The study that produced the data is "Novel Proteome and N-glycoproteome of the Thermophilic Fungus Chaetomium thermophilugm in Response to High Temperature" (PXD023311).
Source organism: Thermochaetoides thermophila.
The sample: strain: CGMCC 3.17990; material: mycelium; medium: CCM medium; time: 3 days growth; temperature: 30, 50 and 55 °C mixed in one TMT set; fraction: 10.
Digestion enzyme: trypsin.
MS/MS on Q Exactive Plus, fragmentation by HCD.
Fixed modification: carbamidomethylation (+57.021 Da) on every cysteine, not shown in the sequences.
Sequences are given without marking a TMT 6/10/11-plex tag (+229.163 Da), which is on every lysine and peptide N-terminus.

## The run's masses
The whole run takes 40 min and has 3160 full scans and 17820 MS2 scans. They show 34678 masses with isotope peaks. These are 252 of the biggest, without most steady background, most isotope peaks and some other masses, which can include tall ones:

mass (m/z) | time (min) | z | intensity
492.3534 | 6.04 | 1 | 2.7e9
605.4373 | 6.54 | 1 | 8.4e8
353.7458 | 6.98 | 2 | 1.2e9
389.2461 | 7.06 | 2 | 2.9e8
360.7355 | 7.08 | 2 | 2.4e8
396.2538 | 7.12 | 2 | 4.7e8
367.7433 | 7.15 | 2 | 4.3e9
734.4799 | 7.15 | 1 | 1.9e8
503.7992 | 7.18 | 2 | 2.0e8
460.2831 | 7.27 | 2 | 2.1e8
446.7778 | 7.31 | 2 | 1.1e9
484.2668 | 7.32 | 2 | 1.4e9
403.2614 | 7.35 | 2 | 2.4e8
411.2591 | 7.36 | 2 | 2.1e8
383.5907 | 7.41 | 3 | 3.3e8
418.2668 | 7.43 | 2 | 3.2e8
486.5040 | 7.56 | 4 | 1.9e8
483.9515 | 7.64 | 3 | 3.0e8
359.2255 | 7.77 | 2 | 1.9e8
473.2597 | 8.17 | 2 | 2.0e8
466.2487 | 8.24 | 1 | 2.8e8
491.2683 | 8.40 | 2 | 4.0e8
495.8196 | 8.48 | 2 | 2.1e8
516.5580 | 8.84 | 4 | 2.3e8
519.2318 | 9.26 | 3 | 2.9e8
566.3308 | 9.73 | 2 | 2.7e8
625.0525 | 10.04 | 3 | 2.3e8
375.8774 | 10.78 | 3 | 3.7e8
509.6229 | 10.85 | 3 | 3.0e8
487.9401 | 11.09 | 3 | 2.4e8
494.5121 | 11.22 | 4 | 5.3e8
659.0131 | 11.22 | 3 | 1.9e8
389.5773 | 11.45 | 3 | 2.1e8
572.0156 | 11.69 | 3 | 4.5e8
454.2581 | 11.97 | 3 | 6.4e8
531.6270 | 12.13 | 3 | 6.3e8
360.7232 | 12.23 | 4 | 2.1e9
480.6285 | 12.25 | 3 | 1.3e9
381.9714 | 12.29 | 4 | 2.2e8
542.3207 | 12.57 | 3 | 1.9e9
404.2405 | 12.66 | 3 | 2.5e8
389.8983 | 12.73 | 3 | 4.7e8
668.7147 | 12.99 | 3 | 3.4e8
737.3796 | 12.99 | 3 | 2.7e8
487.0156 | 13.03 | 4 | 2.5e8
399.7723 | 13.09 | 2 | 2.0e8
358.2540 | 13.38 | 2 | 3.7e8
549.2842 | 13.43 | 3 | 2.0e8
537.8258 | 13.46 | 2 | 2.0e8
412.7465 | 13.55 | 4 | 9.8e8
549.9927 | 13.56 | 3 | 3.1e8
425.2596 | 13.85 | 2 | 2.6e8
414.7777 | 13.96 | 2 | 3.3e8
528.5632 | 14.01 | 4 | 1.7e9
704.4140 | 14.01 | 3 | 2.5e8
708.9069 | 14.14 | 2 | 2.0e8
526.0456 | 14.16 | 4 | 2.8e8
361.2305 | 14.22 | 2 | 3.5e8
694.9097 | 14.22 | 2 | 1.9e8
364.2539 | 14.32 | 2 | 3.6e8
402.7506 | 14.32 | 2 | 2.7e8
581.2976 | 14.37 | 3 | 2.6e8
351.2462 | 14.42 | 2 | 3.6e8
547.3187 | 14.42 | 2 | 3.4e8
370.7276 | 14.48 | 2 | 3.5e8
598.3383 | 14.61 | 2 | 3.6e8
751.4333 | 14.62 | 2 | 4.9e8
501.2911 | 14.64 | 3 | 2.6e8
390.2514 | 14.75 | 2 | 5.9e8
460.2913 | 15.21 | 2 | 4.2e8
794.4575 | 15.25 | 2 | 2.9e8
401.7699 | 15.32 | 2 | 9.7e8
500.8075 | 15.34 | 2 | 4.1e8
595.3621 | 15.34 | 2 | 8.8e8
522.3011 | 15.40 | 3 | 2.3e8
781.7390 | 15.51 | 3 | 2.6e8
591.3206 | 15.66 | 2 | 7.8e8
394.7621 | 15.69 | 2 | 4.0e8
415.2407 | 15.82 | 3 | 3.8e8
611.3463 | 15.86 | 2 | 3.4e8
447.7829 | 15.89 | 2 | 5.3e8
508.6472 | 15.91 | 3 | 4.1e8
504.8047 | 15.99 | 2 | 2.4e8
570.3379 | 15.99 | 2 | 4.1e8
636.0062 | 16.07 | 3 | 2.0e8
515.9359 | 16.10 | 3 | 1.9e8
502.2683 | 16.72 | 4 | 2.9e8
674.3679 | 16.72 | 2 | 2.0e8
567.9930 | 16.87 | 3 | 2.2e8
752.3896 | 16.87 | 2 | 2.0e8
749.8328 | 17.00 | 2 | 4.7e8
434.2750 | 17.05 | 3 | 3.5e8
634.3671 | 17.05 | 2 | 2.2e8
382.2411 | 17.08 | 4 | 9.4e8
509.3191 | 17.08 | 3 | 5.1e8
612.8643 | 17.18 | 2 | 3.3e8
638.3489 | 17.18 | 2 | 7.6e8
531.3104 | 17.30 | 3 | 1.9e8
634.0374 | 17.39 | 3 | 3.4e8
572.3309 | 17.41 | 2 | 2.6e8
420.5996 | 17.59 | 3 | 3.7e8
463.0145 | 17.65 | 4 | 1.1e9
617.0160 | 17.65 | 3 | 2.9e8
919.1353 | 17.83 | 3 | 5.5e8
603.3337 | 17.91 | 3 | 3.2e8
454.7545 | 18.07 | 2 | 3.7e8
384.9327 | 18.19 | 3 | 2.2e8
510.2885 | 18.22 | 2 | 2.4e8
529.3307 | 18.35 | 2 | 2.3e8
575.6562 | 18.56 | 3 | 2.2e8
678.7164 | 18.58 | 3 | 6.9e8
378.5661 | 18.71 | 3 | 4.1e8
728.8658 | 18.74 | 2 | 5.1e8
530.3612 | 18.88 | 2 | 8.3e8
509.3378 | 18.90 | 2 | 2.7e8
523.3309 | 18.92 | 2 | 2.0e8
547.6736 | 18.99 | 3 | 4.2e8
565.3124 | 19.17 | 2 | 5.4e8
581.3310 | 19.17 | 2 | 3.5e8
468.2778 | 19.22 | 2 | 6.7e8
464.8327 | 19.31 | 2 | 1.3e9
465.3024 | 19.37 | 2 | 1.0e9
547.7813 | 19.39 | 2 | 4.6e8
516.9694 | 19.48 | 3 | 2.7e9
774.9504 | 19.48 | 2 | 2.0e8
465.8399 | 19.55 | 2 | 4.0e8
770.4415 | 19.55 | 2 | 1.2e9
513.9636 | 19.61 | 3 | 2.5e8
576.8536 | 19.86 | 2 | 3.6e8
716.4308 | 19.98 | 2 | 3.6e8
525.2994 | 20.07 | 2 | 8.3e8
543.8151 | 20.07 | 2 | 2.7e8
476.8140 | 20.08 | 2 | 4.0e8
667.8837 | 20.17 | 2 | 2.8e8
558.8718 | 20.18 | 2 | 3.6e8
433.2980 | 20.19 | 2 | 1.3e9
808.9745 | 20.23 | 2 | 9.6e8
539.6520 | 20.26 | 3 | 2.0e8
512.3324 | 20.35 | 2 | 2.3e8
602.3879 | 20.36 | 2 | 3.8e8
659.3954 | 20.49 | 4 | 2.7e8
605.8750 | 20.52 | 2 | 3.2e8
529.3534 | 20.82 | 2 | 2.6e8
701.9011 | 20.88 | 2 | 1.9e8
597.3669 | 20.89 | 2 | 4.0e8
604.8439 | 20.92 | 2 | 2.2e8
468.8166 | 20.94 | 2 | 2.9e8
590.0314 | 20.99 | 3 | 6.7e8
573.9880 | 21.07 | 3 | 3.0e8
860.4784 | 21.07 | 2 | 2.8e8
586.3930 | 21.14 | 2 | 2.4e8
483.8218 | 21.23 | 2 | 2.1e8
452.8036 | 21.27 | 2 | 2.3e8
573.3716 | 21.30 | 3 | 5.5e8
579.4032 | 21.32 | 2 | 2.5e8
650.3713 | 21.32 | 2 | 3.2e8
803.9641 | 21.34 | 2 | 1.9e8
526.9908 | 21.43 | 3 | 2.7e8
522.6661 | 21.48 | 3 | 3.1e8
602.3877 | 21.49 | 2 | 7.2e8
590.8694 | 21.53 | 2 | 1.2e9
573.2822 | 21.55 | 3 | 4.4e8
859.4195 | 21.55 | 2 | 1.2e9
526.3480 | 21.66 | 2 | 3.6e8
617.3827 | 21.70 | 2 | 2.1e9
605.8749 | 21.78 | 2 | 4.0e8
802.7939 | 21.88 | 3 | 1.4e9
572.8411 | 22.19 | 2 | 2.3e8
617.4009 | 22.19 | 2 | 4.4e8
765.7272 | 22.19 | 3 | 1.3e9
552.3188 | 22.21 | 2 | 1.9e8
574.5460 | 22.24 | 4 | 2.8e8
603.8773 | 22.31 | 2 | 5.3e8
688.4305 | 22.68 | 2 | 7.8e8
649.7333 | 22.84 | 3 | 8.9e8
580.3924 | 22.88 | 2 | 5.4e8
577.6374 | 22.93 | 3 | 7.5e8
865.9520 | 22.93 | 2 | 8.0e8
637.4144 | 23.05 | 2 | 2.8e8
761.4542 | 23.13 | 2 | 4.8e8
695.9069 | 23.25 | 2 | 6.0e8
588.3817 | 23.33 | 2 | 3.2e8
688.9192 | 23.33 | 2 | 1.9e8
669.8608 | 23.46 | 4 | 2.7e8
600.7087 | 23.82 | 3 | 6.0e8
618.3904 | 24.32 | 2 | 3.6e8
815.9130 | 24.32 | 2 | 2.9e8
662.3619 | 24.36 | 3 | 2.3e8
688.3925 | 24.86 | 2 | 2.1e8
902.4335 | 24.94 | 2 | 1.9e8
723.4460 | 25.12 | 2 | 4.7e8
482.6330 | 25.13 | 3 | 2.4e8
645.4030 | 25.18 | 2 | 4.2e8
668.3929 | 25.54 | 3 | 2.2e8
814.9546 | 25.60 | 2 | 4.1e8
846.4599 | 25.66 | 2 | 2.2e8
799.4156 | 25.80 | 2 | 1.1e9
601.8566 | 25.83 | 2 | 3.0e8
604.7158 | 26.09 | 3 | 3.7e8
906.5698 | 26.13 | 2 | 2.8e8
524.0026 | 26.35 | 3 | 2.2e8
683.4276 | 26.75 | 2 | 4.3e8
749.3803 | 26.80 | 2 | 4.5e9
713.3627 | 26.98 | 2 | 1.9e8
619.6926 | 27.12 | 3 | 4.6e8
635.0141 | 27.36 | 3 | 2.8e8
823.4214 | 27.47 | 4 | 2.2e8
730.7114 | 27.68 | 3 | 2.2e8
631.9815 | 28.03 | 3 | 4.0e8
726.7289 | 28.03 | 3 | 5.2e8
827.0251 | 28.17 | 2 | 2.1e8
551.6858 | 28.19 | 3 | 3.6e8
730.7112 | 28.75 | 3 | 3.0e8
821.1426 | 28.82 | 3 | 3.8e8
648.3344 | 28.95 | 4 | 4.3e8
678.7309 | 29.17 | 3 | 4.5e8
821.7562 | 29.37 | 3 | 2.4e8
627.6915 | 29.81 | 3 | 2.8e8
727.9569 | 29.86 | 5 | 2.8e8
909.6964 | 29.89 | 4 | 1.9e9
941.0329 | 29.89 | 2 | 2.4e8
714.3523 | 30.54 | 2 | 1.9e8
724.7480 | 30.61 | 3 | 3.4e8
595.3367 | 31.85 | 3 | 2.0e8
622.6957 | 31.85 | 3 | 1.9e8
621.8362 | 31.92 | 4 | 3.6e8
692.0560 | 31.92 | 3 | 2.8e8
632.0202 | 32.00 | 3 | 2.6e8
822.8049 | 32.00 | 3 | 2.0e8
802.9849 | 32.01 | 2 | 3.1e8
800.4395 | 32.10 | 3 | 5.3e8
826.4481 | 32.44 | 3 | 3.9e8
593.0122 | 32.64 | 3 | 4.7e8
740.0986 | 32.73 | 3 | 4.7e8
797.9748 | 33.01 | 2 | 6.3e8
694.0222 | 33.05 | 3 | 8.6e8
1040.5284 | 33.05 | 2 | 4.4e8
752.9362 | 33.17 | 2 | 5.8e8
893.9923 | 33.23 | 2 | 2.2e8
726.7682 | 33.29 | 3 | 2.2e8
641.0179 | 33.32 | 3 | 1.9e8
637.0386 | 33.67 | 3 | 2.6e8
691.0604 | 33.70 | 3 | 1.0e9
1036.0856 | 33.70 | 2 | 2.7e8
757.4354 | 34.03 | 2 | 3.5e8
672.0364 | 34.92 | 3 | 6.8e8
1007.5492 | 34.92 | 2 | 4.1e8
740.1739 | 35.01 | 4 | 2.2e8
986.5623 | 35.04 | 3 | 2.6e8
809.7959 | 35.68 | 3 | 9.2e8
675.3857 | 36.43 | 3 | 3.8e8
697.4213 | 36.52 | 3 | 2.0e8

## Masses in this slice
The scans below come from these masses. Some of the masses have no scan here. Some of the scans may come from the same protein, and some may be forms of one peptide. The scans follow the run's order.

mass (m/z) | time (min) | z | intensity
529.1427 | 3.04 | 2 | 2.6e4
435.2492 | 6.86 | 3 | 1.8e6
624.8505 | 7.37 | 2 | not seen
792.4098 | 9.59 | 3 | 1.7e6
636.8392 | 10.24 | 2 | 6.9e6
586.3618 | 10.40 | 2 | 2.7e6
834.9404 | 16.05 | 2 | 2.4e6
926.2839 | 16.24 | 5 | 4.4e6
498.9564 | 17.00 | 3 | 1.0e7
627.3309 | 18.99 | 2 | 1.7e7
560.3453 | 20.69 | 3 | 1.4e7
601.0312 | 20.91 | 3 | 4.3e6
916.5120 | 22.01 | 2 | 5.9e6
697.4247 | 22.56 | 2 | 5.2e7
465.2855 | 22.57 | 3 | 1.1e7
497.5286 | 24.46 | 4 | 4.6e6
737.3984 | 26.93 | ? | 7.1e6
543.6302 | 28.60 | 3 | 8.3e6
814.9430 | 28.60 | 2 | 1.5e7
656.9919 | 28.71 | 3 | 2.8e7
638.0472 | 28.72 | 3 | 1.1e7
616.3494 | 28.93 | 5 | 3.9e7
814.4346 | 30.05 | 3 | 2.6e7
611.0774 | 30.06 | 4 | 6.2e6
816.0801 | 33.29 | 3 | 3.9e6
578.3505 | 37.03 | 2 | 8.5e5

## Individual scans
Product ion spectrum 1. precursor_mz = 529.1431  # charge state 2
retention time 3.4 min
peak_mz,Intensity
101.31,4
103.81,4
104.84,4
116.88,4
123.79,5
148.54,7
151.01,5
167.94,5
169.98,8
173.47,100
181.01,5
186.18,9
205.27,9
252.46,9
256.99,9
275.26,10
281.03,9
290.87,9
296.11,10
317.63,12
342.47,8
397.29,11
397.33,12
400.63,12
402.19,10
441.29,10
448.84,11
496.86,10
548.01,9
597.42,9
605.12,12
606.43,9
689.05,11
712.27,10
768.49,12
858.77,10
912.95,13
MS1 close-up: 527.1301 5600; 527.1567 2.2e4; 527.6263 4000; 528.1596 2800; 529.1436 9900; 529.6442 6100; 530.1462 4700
Match: none found

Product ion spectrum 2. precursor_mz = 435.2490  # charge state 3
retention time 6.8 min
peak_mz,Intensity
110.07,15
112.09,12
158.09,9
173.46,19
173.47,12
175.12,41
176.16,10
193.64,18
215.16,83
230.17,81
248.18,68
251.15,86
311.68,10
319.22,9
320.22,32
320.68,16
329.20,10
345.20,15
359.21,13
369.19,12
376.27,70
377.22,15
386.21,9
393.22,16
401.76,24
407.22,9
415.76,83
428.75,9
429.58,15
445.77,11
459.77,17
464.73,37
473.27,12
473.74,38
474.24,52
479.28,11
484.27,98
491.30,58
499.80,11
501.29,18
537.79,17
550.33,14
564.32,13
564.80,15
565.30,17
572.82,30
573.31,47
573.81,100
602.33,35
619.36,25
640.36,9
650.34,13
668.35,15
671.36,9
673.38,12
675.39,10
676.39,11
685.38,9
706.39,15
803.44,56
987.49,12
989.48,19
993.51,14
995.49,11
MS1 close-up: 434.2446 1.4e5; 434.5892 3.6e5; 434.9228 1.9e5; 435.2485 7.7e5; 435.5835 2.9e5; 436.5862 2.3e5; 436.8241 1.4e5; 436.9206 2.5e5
Match: RDPSQDK
Match probability: 0.99
Source protein: TeaA receptor TeaR (CTHT_0068370, G0SH19, Chaetomium thermophilum)
Peak annotations: b2-NH3 484.27 | b2++ 251.15 | whole tag 230.17 | y1 376.27 | y2 491.30 | y5 803.44 | b6++ 464.73 | y3-NH3 602.33 | y3 619.36 | b1++ 193.64 | b2 501.29 | b4-NH3 668.35 | p-NH3+++ 429.58 | y4 706.39 | imm(R-NH3) 112.09 | b4 685.38 | b5++ 407.22

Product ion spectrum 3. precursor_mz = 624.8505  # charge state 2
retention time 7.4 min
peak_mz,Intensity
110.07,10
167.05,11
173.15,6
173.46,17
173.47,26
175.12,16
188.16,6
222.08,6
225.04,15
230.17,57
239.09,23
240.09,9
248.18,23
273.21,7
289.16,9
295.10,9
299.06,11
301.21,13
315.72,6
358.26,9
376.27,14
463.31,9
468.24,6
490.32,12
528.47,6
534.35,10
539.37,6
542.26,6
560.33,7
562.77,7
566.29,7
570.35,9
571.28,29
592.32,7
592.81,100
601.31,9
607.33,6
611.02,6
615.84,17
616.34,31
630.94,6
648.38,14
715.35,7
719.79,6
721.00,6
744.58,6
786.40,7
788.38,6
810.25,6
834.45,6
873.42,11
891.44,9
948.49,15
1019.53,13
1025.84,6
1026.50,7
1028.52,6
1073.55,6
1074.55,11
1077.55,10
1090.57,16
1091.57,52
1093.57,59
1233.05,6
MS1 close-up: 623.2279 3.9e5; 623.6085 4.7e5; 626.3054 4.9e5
Match: ANGENASK
Match probability: 0.99
Source protein: Globin-sensor domain-containing protein (CTHT_0003760, G0RZQ1, Chaetomium thermophilum)
Peak annotations: whole tag 230.17 | p-NH3++ 616.34 | p-H2O++ 615.84 | y7 948.49 | y4 648.38 | y1 376.27 | b1 301.21 | b7 873.42 | y3 534.35 | b4 601.31 | y2 463.31 | y1-H2O 358.26 | b5 715.35 | a1 273.21 | b6 786.40 | y6 834.45

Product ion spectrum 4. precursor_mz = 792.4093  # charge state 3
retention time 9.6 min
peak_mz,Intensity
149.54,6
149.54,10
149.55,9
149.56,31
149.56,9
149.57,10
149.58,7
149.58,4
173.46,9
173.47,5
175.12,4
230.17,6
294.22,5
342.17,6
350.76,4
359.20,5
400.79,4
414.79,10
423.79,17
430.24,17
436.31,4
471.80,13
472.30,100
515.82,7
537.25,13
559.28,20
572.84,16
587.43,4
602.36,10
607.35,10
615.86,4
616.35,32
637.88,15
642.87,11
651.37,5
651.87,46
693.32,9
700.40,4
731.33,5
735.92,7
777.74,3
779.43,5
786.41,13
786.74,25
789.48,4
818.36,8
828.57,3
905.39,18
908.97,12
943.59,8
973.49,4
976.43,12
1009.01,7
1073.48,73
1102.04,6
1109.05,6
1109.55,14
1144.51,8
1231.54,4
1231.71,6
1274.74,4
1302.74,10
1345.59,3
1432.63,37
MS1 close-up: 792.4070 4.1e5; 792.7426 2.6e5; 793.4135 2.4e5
Match: KLQN(deam)SNSAPASSGDEAPSR
Match probability: 0.99
Source protein: Serine/threonine-protein kinase MEC1 (CTHT_0014570, G0S1R8, Chaetomium thermophilum)
Peak annotations: b4++ 472.30 | y11 1073.48 | b8++ 651.87 | y15 1432.63 | b7++ 616.35 | p-NH3+++ 786.74 | y5 559.28 | y9 905.39 | y4 430.24 | b6++ 572.84 | y11++ 537.25 | p-H2O+++ 786.41 | y10 976.43 | b14++ 908.97 | b8-H2O++ 642.87 | b3++ 414.79 | b8 1302.74 | b7-H2O++ 607.35 | y12 1144.51 | b4 943.59 | y8 818.36 | b10++ 735.92 | b16++ 1009.01 | b5++ 515.82 | whole tag 230.17 | b7 1231.71 | y3-NH3 342.17 | b11++ 779.43 | y3 359.20 | y7 731.33 | b1++ 294.22 | b15++ 973.49 | y13 1231.54 | y1 175.12 | b1 587.43 | b9++ 700.40 | a8 1274.74 | b2++ 350.76 | b3 828.57 | y14 1345.59

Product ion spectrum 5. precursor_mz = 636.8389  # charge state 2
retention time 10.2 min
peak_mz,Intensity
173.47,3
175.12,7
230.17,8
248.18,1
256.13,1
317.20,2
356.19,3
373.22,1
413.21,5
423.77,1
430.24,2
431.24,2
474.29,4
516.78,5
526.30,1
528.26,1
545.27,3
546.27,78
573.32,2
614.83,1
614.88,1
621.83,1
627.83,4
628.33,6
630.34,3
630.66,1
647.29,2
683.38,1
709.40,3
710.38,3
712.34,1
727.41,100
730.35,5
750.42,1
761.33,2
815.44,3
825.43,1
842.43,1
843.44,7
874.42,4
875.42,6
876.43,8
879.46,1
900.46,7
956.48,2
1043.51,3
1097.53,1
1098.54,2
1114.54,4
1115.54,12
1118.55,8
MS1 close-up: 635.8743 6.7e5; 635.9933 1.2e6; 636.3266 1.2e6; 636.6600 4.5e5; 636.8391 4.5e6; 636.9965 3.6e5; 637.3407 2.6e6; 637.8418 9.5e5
Match: SNDPSLGPTR
Match probability: 0.99
Source protein: MoaB/Mog domain-containing protein (CTHT_0034580, G0S6E0, Chaetomium thermophilum)
Peak annotations: y7 727.41 | b3 546.27 | whole tag 230.17 | b7 900.46 | b6 843.44 | y1 175.12 | p-NH3++ 628.33 | y4-NH3 413.21 | b5 730.35 | p-H2O++ 627.83 | y3-NH3 356.19 | a6 815.44 | y7-NH3 710.38 | y7-H2O 709.40 | b1 317.20 | b2 431.24 | y4 430.24 | y9 956.48 | b6-H2O 825.43 | y3 373.22 | b5-H2O 712.34 | y5-NH3 526.30 | GPT internal 256.13 | y8 842.43 | b3-H2O 528.26

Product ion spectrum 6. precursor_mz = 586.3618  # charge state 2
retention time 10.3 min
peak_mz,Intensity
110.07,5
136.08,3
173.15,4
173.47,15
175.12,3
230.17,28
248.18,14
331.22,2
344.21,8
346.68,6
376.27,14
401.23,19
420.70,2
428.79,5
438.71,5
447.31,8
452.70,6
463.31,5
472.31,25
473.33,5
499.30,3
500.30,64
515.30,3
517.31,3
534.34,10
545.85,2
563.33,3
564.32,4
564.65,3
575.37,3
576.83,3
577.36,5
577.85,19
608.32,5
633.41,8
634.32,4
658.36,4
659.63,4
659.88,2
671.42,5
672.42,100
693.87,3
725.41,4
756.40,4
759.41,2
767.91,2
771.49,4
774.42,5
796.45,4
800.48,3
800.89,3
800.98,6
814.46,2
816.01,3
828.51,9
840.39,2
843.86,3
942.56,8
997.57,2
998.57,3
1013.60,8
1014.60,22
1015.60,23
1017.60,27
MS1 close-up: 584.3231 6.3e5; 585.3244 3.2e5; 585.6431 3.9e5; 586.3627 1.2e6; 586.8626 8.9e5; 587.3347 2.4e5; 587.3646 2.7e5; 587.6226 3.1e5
Match: NGVPQAK
Match probability: 0.99
Source protein: Isocitrate lyase (CTHT_0010800, G0S0P9, Chaetomium thermophilum)
Peak annotations: y4 672.42 | b3 500.30 | whole tag 230.17 | a3 472.31 | b2 401.23 | p-NH3++ 577.85 | y1 376.27 | y6 828.51 | b1 344.21 | y2 447.31 | p-H2O++ 577.36 | y5 771.49 | b5 725.41 | b6 796.45 | y3 575.37

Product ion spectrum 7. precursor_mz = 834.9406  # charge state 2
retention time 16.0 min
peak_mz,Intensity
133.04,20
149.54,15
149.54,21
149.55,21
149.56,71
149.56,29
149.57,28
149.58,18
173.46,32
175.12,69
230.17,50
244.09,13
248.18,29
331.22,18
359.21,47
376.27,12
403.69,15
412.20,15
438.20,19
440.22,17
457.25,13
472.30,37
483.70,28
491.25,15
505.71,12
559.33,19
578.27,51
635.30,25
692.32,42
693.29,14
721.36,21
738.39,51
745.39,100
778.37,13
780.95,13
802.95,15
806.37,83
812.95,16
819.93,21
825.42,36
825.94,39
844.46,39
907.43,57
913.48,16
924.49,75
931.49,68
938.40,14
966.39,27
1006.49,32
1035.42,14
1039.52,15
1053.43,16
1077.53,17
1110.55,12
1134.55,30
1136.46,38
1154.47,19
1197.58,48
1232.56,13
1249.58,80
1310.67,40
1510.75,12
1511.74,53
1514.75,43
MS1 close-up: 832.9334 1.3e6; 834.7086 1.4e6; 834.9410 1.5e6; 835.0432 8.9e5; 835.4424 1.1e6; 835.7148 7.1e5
Match: ELSADVSPPSPNAR
Match probability: 0.99
Source protein: Pumilio domain-containing protein (CTHT_0002090, G0RZ87, Chaetomium thermophilum)
Peak annotations: b5 745.39 | y9 924.49 | y1 175.12 | b7 931.49 | y7 738.39 | whole tag 230.17 | y12 1197.58 | b1 359.21 | y13 1310.67 | b6 844.46 | p-H2O++ 825.94 | b2 472.30 | y8 825.42 | y7-NH3 721.36 | b3 559.33 | a1 331.22 | y4-NH3 440.22 | b7-H2O 913.48 | y10 1039.52 | y4 457.25 | y11 1110.55

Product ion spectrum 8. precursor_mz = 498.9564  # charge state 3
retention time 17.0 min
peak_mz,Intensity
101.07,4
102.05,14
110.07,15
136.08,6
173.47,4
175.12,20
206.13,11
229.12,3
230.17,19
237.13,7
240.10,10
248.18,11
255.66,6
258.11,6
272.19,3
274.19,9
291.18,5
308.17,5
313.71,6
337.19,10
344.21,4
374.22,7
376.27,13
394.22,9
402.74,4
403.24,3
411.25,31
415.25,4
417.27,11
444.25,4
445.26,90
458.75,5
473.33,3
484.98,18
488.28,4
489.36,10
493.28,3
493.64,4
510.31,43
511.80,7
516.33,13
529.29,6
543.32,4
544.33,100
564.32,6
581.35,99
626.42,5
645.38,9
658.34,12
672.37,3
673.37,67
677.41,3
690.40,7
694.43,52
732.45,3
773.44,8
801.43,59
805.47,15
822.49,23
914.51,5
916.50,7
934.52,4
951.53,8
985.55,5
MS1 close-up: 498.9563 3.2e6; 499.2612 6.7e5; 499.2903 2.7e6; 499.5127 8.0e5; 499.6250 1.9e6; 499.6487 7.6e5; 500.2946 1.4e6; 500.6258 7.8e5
Match: SGAVEQLAVHVR
Match probability: 0.99
Source protein: Serine/threonine-protein kinase MEC1 (CTHT_0014570, G0S1R8, Chaetomium thermophilum)
Peak annotations: b4 544.33 | y5 581.35 | b3 445.26 | b5 673.37 | b6 801.43 | y6 694.43 | y4 510.31 | y3 411.25 | y7 822.49 | y1 175.12 | whole tag 230.17 | imm(H) 110.07 | y7-NH3 805.47 | imm(E) 102.05 | a4 516.33 | a3 417.27 | y3++ 206.13 | EQ-H2O internal 240.10 | a5 645.38 | y2 274.19 | y3-NH3 394.22 | a6 773.44 | y8 951.53 | b2 374.22 | VH internal 237.13 | EQ internal 258.11 | y5-NH3 564.32 | y4++ 255.66 | y5++ 291.18 | AVH internal 308.17 | b7 914.51 | b8 985.55 | imm(Q) 101.07 | y8-NH3 934.52 | y7-NH3++ 403.24 | y6-NH3 677.41 | VE internal 229.12 | p-NH3+++ 493.28

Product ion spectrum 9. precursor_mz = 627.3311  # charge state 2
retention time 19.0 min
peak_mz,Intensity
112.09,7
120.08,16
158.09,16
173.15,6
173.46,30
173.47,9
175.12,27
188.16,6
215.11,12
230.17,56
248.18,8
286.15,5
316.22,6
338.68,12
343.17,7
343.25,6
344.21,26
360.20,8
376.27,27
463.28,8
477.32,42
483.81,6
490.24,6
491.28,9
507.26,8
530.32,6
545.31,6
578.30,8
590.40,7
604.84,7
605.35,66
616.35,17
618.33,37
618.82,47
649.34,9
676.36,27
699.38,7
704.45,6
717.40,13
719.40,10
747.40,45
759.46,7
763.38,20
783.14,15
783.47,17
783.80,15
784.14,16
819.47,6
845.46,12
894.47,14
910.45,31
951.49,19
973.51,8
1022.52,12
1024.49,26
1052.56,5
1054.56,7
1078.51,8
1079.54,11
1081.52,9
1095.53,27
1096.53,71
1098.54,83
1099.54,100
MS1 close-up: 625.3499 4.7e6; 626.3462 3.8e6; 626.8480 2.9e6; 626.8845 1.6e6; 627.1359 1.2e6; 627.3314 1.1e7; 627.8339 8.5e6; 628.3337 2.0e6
Match: NFNAAFGAGR
Match probability: 0.99
Source protein: Serine/threonine-protein kinase MEC1 (CTHT_0014570, G0S1R8, Chaetomium thermophilum)
Peak annotations: whole tag 230.17 | p-NH3++ 618.82 | b5 747.40 | p-H2O++ 618.33 | y9 910.45 | y1 175.12 | b4 676.36 | b1 344.21 | y8 763.38 | b7 951.49 | imm(F) 120.08 | y1-NH3 158.09 | b6 894.47 | b8 1022.52 | y2-NH3 215.11 | b9 1079.54 | a5 719.40 | b2 491.28 | y7 649.34 | y5 507.26 | a2 463.28 | y4 360.20 | y6 578.30 | imm(R-NH3) 112.09 | y4-NH3 343.17 | a1 316.22 | y5-NH3 490.24 | y3-NH3 286.15

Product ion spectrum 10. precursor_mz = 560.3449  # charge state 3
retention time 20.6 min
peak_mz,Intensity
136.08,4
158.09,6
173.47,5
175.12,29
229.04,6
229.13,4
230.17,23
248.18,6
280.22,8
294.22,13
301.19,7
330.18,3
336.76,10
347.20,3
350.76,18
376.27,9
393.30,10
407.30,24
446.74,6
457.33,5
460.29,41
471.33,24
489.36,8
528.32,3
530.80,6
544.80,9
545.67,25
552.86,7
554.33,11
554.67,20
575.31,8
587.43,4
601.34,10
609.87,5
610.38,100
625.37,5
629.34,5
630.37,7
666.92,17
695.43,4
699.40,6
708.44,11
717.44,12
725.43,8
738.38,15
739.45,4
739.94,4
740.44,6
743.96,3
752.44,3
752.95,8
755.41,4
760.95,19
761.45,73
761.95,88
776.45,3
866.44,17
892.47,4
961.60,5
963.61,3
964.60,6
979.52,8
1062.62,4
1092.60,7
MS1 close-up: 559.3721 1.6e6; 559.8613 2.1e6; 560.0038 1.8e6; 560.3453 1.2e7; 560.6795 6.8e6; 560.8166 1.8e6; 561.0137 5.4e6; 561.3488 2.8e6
Match: KLLQYDITAR
Match probability: 0.99
Source protein: Globin-sensor domain-containing protein (CTHT_0003760, G0RZQ1, Chaetomium thermophilum)
Peak annotations: b6++ 610.38 | y4 460.29 | y1 175.12 | b4++ 471.33 | b3++ 407.30 | whole tag 230.17 | p-NH3+++ 554.67 | b2++ 350.76 | y7 866.44 | b7++ 666.92 | y6 738.38 | b1++ 294.22 | b8++ 717.44 | b8-H2O++ 708.44 | y5 575.31 | y8 979.52 | b5++ 552.86 | y9 1092.60 | y1-NH3 158.09 | y2-NH3 229.13 | imm(Y) 136.08 | b1 587.43 | b9-H2O++ 743.96 | y3-NH3 330.18 | y3 347.20

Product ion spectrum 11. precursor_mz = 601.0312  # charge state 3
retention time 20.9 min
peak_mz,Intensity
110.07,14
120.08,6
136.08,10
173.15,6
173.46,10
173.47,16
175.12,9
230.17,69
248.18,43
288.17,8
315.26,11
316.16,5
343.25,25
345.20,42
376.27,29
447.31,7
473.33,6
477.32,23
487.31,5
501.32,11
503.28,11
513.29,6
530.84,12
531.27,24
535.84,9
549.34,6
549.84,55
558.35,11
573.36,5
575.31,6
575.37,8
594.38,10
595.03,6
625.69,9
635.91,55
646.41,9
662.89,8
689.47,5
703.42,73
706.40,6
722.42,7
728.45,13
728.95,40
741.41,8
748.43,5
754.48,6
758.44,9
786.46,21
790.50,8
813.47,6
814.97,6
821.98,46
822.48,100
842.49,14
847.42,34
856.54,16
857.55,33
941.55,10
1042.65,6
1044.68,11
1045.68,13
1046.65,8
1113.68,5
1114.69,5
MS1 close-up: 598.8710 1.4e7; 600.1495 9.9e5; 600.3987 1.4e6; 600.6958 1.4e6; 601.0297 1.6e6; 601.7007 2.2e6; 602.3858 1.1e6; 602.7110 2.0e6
Match: DWPLKPETK
Match probability: 0.99
Source protein: TeaA receptor TeaR (CTHT_0068370, G0SH19, Chaetomium thermophilum)
Peak annotations: y4 703.42 | whole tag 230.17 | b5++ 549.84 | y7++ 635.91 | b1 345.20 | y8++ 728.95 | y1 376.27 | b2 531.27 | y2 477.32 | y5++ 530.84 | a2 503.28 | b7++ 662.89 | b4 741.41 | y5-H2O 1042.65 | WPLK internal 754.48 | p-H2O+++ 595.03

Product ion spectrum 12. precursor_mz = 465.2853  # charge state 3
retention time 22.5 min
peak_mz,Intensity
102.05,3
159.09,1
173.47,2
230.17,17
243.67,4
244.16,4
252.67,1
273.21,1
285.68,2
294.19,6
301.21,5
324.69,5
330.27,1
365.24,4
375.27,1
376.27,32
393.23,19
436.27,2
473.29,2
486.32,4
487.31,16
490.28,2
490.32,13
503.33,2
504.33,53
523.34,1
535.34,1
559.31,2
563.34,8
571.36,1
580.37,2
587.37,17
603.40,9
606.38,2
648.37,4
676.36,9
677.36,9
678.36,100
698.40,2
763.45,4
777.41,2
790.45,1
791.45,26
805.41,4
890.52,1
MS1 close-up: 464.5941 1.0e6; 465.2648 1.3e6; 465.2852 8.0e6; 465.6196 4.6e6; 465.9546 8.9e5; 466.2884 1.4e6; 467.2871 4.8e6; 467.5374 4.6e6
Match: AYVDLVQK
Match probability: 0.99
Source protein: Isocitrate lyase (CTHT_0010800, G0S0P9, Chaetomium thermophilum)
Peak annotations: b4 678.36 | y2 504.33 | y1 376.27 | b5 791.45 | whole tag 230.17 | y2-NH3 487.31 | y3 603.40 | b3 563.34 | b1 301.21 | y2-NH3++ 244.16 | a5 763.45 | y2-H2O 486.32 | a2 436.27 | a3 535.34 | b6 890.52 | a1 273.21 | y2++ 252.67

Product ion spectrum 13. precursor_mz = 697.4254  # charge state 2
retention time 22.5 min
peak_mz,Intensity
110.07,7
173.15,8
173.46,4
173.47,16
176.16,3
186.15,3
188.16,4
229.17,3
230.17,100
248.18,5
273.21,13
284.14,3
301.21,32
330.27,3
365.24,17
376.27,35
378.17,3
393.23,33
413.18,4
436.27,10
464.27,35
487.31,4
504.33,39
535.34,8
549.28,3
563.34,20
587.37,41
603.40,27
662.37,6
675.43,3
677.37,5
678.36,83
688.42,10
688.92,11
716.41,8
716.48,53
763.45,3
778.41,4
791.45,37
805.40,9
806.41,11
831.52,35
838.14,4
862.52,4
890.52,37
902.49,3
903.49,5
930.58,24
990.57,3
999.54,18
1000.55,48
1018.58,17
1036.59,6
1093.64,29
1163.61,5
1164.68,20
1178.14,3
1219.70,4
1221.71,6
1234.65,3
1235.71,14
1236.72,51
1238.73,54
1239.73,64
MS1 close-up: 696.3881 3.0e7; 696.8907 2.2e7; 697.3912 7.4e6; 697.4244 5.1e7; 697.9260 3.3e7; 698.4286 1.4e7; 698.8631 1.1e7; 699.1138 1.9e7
Same neutral mass as scan 12, at another charge and at about the same time. Recurring here: scan 12's b1, b3, b4, b5, b6, y1, y2 and y3.
Match: AYVDLVQK
Match probability: 0.99
Source protein: Isocitrate lyase (CTHT_0010800, G0S0P9, Chaetomium thermophilum)
Peak annotations: whole tag 230.17 | b4 678.36 | y4 716.48 | y2 504.33 | b5 791.45 | b6 890.52 | y5 831.52 | b2 464.27 | y1 376.27 | b1 301.21 | y7 1093.64 | y3 603.40 | y6 930.58 | b3 563.34 | b7 1018.58 | a1 273.21 | p-H2O++ iso1 688.92 | p-H2O++ 688.42 | a2 436.27 | a3 535.34 | a6 862.52 | y2-NH3 487.31 | a7 990.57 | a5 763.45 | YVD internal 378.17
Likely co-fragmented peptide: YPWEPNK (2+, m/z 696.39): y3 587.37 | y4 716.41 | b4 805.40 | y5 902.49 | y6 999.54

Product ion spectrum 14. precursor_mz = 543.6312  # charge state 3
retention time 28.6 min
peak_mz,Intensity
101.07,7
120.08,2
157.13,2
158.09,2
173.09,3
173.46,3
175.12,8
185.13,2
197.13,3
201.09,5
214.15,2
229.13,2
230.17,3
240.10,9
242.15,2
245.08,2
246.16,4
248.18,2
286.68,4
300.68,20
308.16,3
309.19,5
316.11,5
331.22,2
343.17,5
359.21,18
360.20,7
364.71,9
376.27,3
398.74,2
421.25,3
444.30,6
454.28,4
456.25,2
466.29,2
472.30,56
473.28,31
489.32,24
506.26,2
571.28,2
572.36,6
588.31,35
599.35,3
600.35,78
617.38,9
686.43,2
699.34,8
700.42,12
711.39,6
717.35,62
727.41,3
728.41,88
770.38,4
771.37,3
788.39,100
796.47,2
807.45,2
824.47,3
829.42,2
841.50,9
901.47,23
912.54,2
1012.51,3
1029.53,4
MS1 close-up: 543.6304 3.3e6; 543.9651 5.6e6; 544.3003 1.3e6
Match: ELQQLAEDLNAR
Match probability: 0.99
Source protein: Pumilio domain-containing protein (CTHT_0002090, G0RZ87, Chaetomium thermophilum)
Peak annotations: y7 788.39 | b4 728.41 | b3 600.35 | y6 717.35 | b2 472.30 | y5 588.31 | y4 473.28 | y8 901.47 | b1 359.21 | a4 700.42 | b5 841.50 | y6-H2O 699.34 | y1 175.12 | y3 360.20 | imm(Q) 101.07 | a3 572.36 | b4-NH3 711.39 | a2 444.30 | y3-NH3 343.17 | AED internal 316.11 | AE internal 201.09 | y2 246.16 | y7-H2O 770.38 | b2-H2O 454.28 | y9 1029.53 | AE-CO internal 173.09 | y9-NH3 1012.51 | y7-NH3 771.37 | whole tag 230.17 | b5-NH3 824.47 | a1 331.22 | y5-NH3 571.28 | LA internal 185.13 | b6 912.54 | LQ-CO internal 214.15 | LQ internal 242.15 | y2-NH3 229.13 | LA-CO internal 157.13 | ED internal 245.08 | y9-H2O++ 506.26 | y1-NH3 158.09 | y4-NH3 456.25

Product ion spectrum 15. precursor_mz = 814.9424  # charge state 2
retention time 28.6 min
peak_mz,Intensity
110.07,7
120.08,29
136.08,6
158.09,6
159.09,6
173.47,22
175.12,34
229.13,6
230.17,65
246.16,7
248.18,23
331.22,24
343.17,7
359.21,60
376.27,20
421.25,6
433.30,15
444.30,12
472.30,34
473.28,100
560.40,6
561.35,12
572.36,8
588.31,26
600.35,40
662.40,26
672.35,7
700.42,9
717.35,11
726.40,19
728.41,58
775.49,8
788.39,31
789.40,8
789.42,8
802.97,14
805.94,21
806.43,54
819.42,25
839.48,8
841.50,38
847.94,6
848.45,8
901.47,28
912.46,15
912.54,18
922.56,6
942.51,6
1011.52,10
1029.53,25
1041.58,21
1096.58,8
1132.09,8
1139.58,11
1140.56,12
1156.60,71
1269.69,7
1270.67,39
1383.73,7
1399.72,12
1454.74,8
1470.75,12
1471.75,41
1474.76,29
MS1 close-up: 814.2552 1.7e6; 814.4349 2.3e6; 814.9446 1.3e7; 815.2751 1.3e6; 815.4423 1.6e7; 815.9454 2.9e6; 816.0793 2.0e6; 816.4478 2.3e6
The same neutral mass as scan 14, in a different charge state and at about the same time. Recurring here: that scan's y1, y2, y4, y5, y6, y7, y8 and y9.
Match: ELQQLAEDLNAR
Match probability: 0.99
Source protein: Pumilio domain-containing protein (CTHT_0002090, G0RZ87, Chaetomium thermophilum)
Peak annotations: y4 473.28 | b8 1156.60 | whole tag 230.17 | b1 359.21 | b4 728.41 | p-NH3++ 806.43 | b3 600.35 | y11 1270.67 | b5 841.50 | y1 175.12 | b2 472.30 | y7 788.39 | y8 901.47 | y5 588.31 | y9 1029.53 | a1 331.22 | p-H2O++ 805.94 | b7 1041.58 | b6 912.54 | y10-NH3 1140.56 | a2 444.30 | y6 717.35 | b8-NH3 1139.58 | y9-H2O 1011.52 | a4 700.42 | a3 572.36 | b9 1269.69 | y3-NH3 343.17 | y2 246.16 | b10 1383.73 | y2-NH3 229.13 | y1-NH3 158.09

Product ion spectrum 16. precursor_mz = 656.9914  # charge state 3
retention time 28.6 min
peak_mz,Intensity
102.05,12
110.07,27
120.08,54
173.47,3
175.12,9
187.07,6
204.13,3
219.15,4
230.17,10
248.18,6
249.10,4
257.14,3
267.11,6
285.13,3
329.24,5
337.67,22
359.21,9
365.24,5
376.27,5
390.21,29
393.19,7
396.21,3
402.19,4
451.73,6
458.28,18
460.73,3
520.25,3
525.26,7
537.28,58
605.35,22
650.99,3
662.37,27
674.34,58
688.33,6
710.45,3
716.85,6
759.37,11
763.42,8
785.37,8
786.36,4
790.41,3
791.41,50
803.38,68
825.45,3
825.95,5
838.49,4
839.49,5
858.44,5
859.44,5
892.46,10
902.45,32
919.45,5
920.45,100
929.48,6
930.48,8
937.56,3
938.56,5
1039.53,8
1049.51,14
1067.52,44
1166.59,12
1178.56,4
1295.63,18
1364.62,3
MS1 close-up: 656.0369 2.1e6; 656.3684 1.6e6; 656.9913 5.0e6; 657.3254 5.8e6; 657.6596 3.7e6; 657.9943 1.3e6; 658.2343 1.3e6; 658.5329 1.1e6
Match: EVFGEEFVEHFGGTR
Match probability: 0.99
Source protein: Glutamine synthetase (CTHT_0010780, G0S0P7, Chaetomium thermophilum)
Peak annotations: b6 920.45 | y7 803.38 | y6 674.34 | y5 537.28 | imm(F) 120.08 | b5 791.41 | b7 1067.52 | y8 902.45 | y4 390.21 | imm(H) 110.07 | b4 662.37 | y6++ 337.67 | b3 605.35 | b9 1295.63 | b2 458.28 | y9 1049.51 | b8 1166.59 | imm(E) 102.05 | a6 892.46 | whole tag 230.17 | b1 359.21 | y1 175.12 | y7-H2O 785.37 | a7 1039.53 | a5 763.42 | y9++ 525.26 | y7-H2O++ 393.19 | EH internal 267.11 | y8++ 451.73 | b10++ 716.85 | GE internal 187.07 | y7++ 402.19 | EH-H2O internal 249.10 | y10 1178.56 | p-H2O+++ 650.99 | HF internal 285.13 | y12 1364.62 | y5-NH3 520.25 | HF-CO internal 257.14

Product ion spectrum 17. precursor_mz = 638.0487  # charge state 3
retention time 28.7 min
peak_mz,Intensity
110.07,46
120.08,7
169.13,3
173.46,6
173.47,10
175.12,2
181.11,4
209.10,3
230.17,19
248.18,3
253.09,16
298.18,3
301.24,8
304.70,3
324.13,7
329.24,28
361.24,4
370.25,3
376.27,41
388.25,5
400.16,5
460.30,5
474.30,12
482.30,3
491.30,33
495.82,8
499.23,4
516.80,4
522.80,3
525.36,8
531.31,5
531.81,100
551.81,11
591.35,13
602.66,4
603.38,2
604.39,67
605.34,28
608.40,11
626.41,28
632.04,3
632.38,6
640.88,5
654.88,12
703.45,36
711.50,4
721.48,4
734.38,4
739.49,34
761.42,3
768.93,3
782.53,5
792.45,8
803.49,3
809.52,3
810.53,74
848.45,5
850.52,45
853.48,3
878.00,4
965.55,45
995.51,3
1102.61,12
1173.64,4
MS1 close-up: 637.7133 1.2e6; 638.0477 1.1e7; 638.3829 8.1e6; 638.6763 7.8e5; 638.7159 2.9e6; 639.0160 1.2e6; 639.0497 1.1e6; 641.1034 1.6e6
Match: VPVTLAHDFVLDK
Match probability: 0.99
Source protein: MoaB/Mog domain-containing protein (CTHT_0034580, G0S6E0, Chaetomium thermophilum)
Peak annotations: b8++ 531.81 | b6 810.53 | y3 604.39 | imm(H) 110.07 | y6 965.55 | y5 850.52 | y1 376.27 | y4 703.45 | b5 739.49 | y2 491.30 | b4 626.41 | b1 329.24 | b9++ 605.34 | whole tag 230.17 | HD internal 253.09 | b10++ 654.88 | b7++ 474.30 | y7 1102.61 | y7++ 551.81 | b4-H2O 608.40 | y12++ 792.45 | a1 301.24 | b3 525.36 | imm(F) 120.08 | AHD internal 324.13 | p-NH3+++ 632.38 | a6 782.53 | HDF internal 400.16 | a5 711.50 | AH-CO internal 181.11 | y8 1173.64 | b5-H2O 721.48 | HDFV internal 499.23 | p-H2O+++ 632.04 | AH internal 209.10 | b8-H2O++ 522.80 | PVT internal 298.18 | PVTLA internal 482.30 | b12++ 768.93

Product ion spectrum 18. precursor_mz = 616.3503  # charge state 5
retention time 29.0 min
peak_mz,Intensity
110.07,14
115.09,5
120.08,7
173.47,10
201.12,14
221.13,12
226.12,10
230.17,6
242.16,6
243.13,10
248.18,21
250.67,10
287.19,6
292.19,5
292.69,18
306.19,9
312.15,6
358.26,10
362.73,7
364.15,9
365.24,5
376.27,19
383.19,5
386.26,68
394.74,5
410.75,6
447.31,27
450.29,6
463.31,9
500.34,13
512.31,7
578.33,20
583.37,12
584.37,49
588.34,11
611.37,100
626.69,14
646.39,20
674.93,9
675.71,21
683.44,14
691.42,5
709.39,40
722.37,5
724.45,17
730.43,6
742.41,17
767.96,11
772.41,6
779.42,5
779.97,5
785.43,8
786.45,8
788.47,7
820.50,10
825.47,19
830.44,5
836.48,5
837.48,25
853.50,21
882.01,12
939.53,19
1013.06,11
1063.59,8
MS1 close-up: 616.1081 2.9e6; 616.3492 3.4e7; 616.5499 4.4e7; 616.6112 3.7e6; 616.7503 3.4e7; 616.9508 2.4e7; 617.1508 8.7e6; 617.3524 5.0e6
Match: none found

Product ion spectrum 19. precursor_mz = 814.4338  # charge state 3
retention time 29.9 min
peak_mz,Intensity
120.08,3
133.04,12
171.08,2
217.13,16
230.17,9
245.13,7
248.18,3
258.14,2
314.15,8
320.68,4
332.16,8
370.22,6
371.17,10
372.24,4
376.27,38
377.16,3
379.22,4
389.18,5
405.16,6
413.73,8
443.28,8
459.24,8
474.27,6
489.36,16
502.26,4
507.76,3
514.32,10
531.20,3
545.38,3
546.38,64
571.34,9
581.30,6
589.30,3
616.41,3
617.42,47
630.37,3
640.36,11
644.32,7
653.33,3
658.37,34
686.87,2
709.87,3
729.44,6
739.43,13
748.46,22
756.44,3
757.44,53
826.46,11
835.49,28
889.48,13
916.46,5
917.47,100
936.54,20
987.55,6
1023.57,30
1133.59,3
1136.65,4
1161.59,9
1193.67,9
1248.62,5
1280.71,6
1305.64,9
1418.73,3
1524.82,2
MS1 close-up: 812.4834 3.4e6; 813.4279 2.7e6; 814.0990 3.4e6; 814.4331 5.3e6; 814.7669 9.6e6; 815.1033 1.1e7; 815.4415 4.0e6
Match: AAAAGSVCPFSGLSTSMAGLK
Match probability: 0.99
Source protein: Globin-sensor domain-containing protein (CTHT_0003760, G0RZQ1, Chaetomium thermophilum)
Peak annotations: b8 917.47 | y3 546.38 | b7 757.44 | y4 617.42 | y1 376.27 | b6 658.37 | y8 1023.57 | y6 835.49 | y5 748.46 | y7 936.54 | y2 489.36 | PF-CO internal 217.13 | a8 889.48 | b7-H2O 739.43 | imm(C(cam)) 133.04 | b6-H2O 640.36 | b4 514.32 | whole tag 230.17 | b10 1161.59 | b5 571.34 | y10 1193.67 | b12 1305.64 | PFS internal 332.16 | PFS-H2O internal 314.15 | b3 443.28 | PF internal 245.13 | y11 1280.71 | a7 729.44 | CPF internal 405.16 | b11 1248.62 | PFSG internal 389.18 | PFSGL internal 502.26 | b2 372.24 | y9 1136.65 | PFSGLS internal 589.30 | a6 630.37 | b13 1418.73 | a10 1133.59 | imm(F) 120.08 | SGL internal 258.14 | y13 1524.82

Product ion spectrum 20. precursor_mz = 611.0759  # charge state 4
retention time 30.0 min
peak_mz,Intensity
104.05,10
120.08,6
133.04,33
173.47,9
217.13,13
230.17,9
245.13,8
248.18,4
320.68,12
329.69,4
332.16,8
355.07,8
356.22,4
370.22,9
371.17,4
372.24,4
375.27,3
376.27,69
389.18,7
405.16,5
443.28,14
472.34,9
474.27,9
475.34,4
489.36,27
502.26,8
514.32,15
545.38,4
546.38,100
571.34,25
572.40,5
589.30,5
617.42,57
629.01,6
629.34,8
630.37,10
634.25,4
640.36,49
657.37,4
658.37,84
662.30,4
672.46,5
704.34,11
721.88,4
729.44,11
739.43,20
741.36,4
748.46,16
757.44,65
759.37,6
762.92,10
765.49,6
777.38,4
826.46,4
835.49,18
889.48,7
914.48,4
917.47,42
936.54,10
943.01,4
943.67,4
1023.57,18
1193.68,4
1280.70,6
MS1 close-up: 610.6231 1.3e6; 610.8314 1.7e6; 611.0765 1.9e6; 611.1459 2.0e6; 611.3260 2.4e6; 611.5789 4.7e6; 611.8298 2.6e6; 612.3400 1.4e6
Same neutral mass as scan 19, in a different charge state and at about the same time. Shared peaks include scan 19's y3, y4, y5, y6, y7, y8, y10 and y11.
Match: AAAAGSVCPFSGLSTSMAGLK
Match probability: 0.99
Source protein: Globin-sensor domain-containing protein (CTHT_0003760, G0RZQ1, Chaetomium thermophilum)
Peak annotations: y3 546.38 | b6 658.37 | y1 376.27 | b7 757.44 | y4 617.42 | b6-H2O 640.36 | b8 917.47 | imm(C(cam)) 133.04 | y2 489.36 | b5 571.34 | b7-H2O 739.43 | y8 1023.57 | y6 835.49 | y5 748.46 | b4 514.32 | b3 443.28 | PF-CO internal 217.13 | a7 729.44 | y7 936.54 | imm(M) 104.05 | y13++ 762.92 | a6 630.37 | y2-NH3 472.34 | whole tag 230.17 | PFSGL internal 502.26 | PFS internal 332.16 | PF internal 245.13 | PFSG internal 389.18 | a8 889.48 | imm(F) 120.08 | y11 1280.70 | CPF internal 405.16 | PFSGLS internal 589.30 | b2 372.24 | y10 1193.68

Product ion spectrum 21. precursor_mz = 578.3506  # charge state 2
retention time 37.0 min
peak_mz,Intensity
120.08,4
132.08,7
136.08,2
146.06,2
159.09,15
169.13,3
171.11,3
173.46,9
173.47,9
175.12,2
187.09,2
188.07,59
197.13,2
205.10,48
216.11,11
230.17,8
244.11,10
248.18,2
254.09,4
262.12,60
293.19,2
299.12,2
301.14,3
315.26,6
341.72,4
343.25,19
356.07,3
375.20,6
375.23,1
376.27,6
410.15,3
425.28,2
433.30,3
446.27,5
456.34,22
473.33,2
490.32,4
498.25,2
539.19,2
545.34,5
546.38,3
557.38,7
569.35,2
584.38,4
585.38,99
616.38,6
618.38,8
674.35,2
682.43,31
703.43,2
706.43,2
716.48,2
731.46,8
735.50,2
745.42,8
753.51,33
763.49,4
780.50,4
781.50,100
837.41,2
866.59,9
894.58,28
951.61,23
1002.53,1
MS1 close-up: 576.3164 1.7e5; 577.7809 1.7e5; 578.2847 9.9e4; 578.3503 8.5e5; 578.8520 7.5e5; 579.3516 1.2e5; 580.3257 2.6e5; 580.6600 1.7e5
Match: ILEPVLGW
Match probability: 0.99
Source protein: Xylosidase-like protein (CTHT_0011440, G0S0W1, Chaetomium thermophilum)
Peak annotations: b5 781.50 | b3 585.38 | y2 262.12 | y1 205.10 | a5 753.51 | b4 682.43 | b6 894.58 | b7 951.61 | b2 456.34 | b1 343.25 | imm(W) 159.09 | y2-H2O 244.11 | a6 866.59 | whole tag 230.17 | a3 557.38 | a1 315.26 | y3 375.20 | b5-H2O 763.49 | PV-CO internal 169.13 | LG internal 171.11 | PV internal 197.13 | y1-H2O 187.09 | p-H2O++ 569.35

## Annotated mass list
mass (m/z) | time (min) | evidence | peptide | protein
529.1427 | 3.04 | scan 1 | no label | -
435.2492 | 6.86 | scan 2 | RDPSQDK | TeaA receptor TeaR (G0SH19)
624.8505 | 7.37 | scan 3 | ANGENASK | Globin-sensor domain-containing protein (G0RZQ1)
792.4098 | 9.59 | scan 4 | KLQN(deam)SNSAPASSGDEAPSR | Serine/threonine-protein kinase MEC1 (G0S1R8)
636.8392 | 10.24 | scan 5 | SNDPSLGPTR | MoaB/Mog domain-containing protein (G0S6E0)
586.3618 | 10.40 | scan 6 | NGVPQAK | Isocitrate lyase (G0S0P9)
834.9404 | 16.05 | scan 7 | ELSADVSPPSPNAR | Pumilio domain-containing protein (G0RZ87)
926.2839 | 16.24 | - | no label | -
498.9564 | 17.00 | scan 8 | SGAVEQLAVHVR | Serine/threonine-protein kinase MEC1 (G0S1R8)
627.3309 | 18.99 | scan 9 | NFNAAFGAGR | Serine/threonine-protein kinase MEC1 (G0S1R8)
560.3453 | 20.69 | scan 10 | KLLQYDITAR | Globin-sensor domain-containing protein (G0RZQ1)
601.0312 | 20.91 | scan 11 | DWPLKPETK | TeaA receptor TeaR (G0SH19)
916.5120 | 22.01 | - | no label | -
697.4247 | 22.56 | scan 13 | AYVDLVQK | Isocitrate lyase (G0S0P9)
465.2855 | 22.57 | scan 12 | AYVDLVQK | Isocitrate lyase (G0S0P9)
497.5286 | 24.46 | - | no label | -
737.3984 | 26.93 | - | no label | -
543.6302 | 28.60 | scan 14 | ELQQLAEDLNAR | Pumilio domain-containing protein (G0RZ87)
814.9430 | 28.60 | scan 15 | ELQQLAEDLNAR | Pumilio domain-containing protein (G0RZ87)
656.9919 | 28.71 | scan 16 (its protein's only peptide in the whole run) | EVFGEEFVEHFGGTR | Glutamine synthetase (G0S0P7) (rests on one peptide)
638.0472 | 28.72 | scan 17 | VPVTLAHDFVLDK | MoaB/Mog domain-containing protein (G0S6E0)
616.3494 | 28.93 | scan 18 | no label | -
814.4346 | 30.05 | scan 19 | AAAAGSVCPFSGLSTSMAGLK | Globin-sensor domain-containing protein (G0RZQ1)
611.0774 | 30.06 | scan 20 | AAAAGSVCPFSGLSTSMAGLK | Globin-sensor domain-containing protein (G0RZQ1)
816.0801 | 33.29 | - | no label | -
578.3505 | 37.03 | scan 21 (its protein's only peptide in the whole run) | ILEPVLGW | Xylosidase-like protein (G0S0W1) (rests on one peptide)

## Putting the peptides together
- Scans 2 and 11: 2 peptides of TeaA receptor TeaR (CTHT_0068370, G0SH19, Chaetomium thermophilum). These scans cover residues 126-132 and 428-436 of its 501 residues.
- Scans 3, 10, 19 and 20: 3 peptides of Globin-sensor domain-containing protein (CTHT_0003760, G0RZQ1, Chaetomium thermophilum). These scans cover residues 63-72, 249-269 and 277-284 of its 292 residues.
- Scans 4, 8 and 9: 3 peptides of Serine/threonine-protein kinase MEC1 (CTHT_0014570, G0S1R8, Chaetomium thermophilum). These scans cover residues 208-226, 480-491 and 582-591 of its 2963 residues.
- Scans 5 and 17: 2 peptides of MoaB/Mog domain-containing protein (CTHT_0034580, G0S6E0, Chaetomium thermophilum). These scans cover residues 234-243 and 612-624 of its 693 residues.
- Scans 6, 12 and 13: 2 peptides of Isocitrate lyase (CTHT_0010800, G0S0P9, Chaetomium thermophilum). These scans cover residues 345-351 and 511-518 of its 566 residues.
- Scans 7, 14 and 15: 2 peptides of Pumilio domain-containing protein (CTHT_0002090, G0RZ87, Chaetomium thermophilum). These scans cover residues 104-115 and 445-458 of its 1033 residues.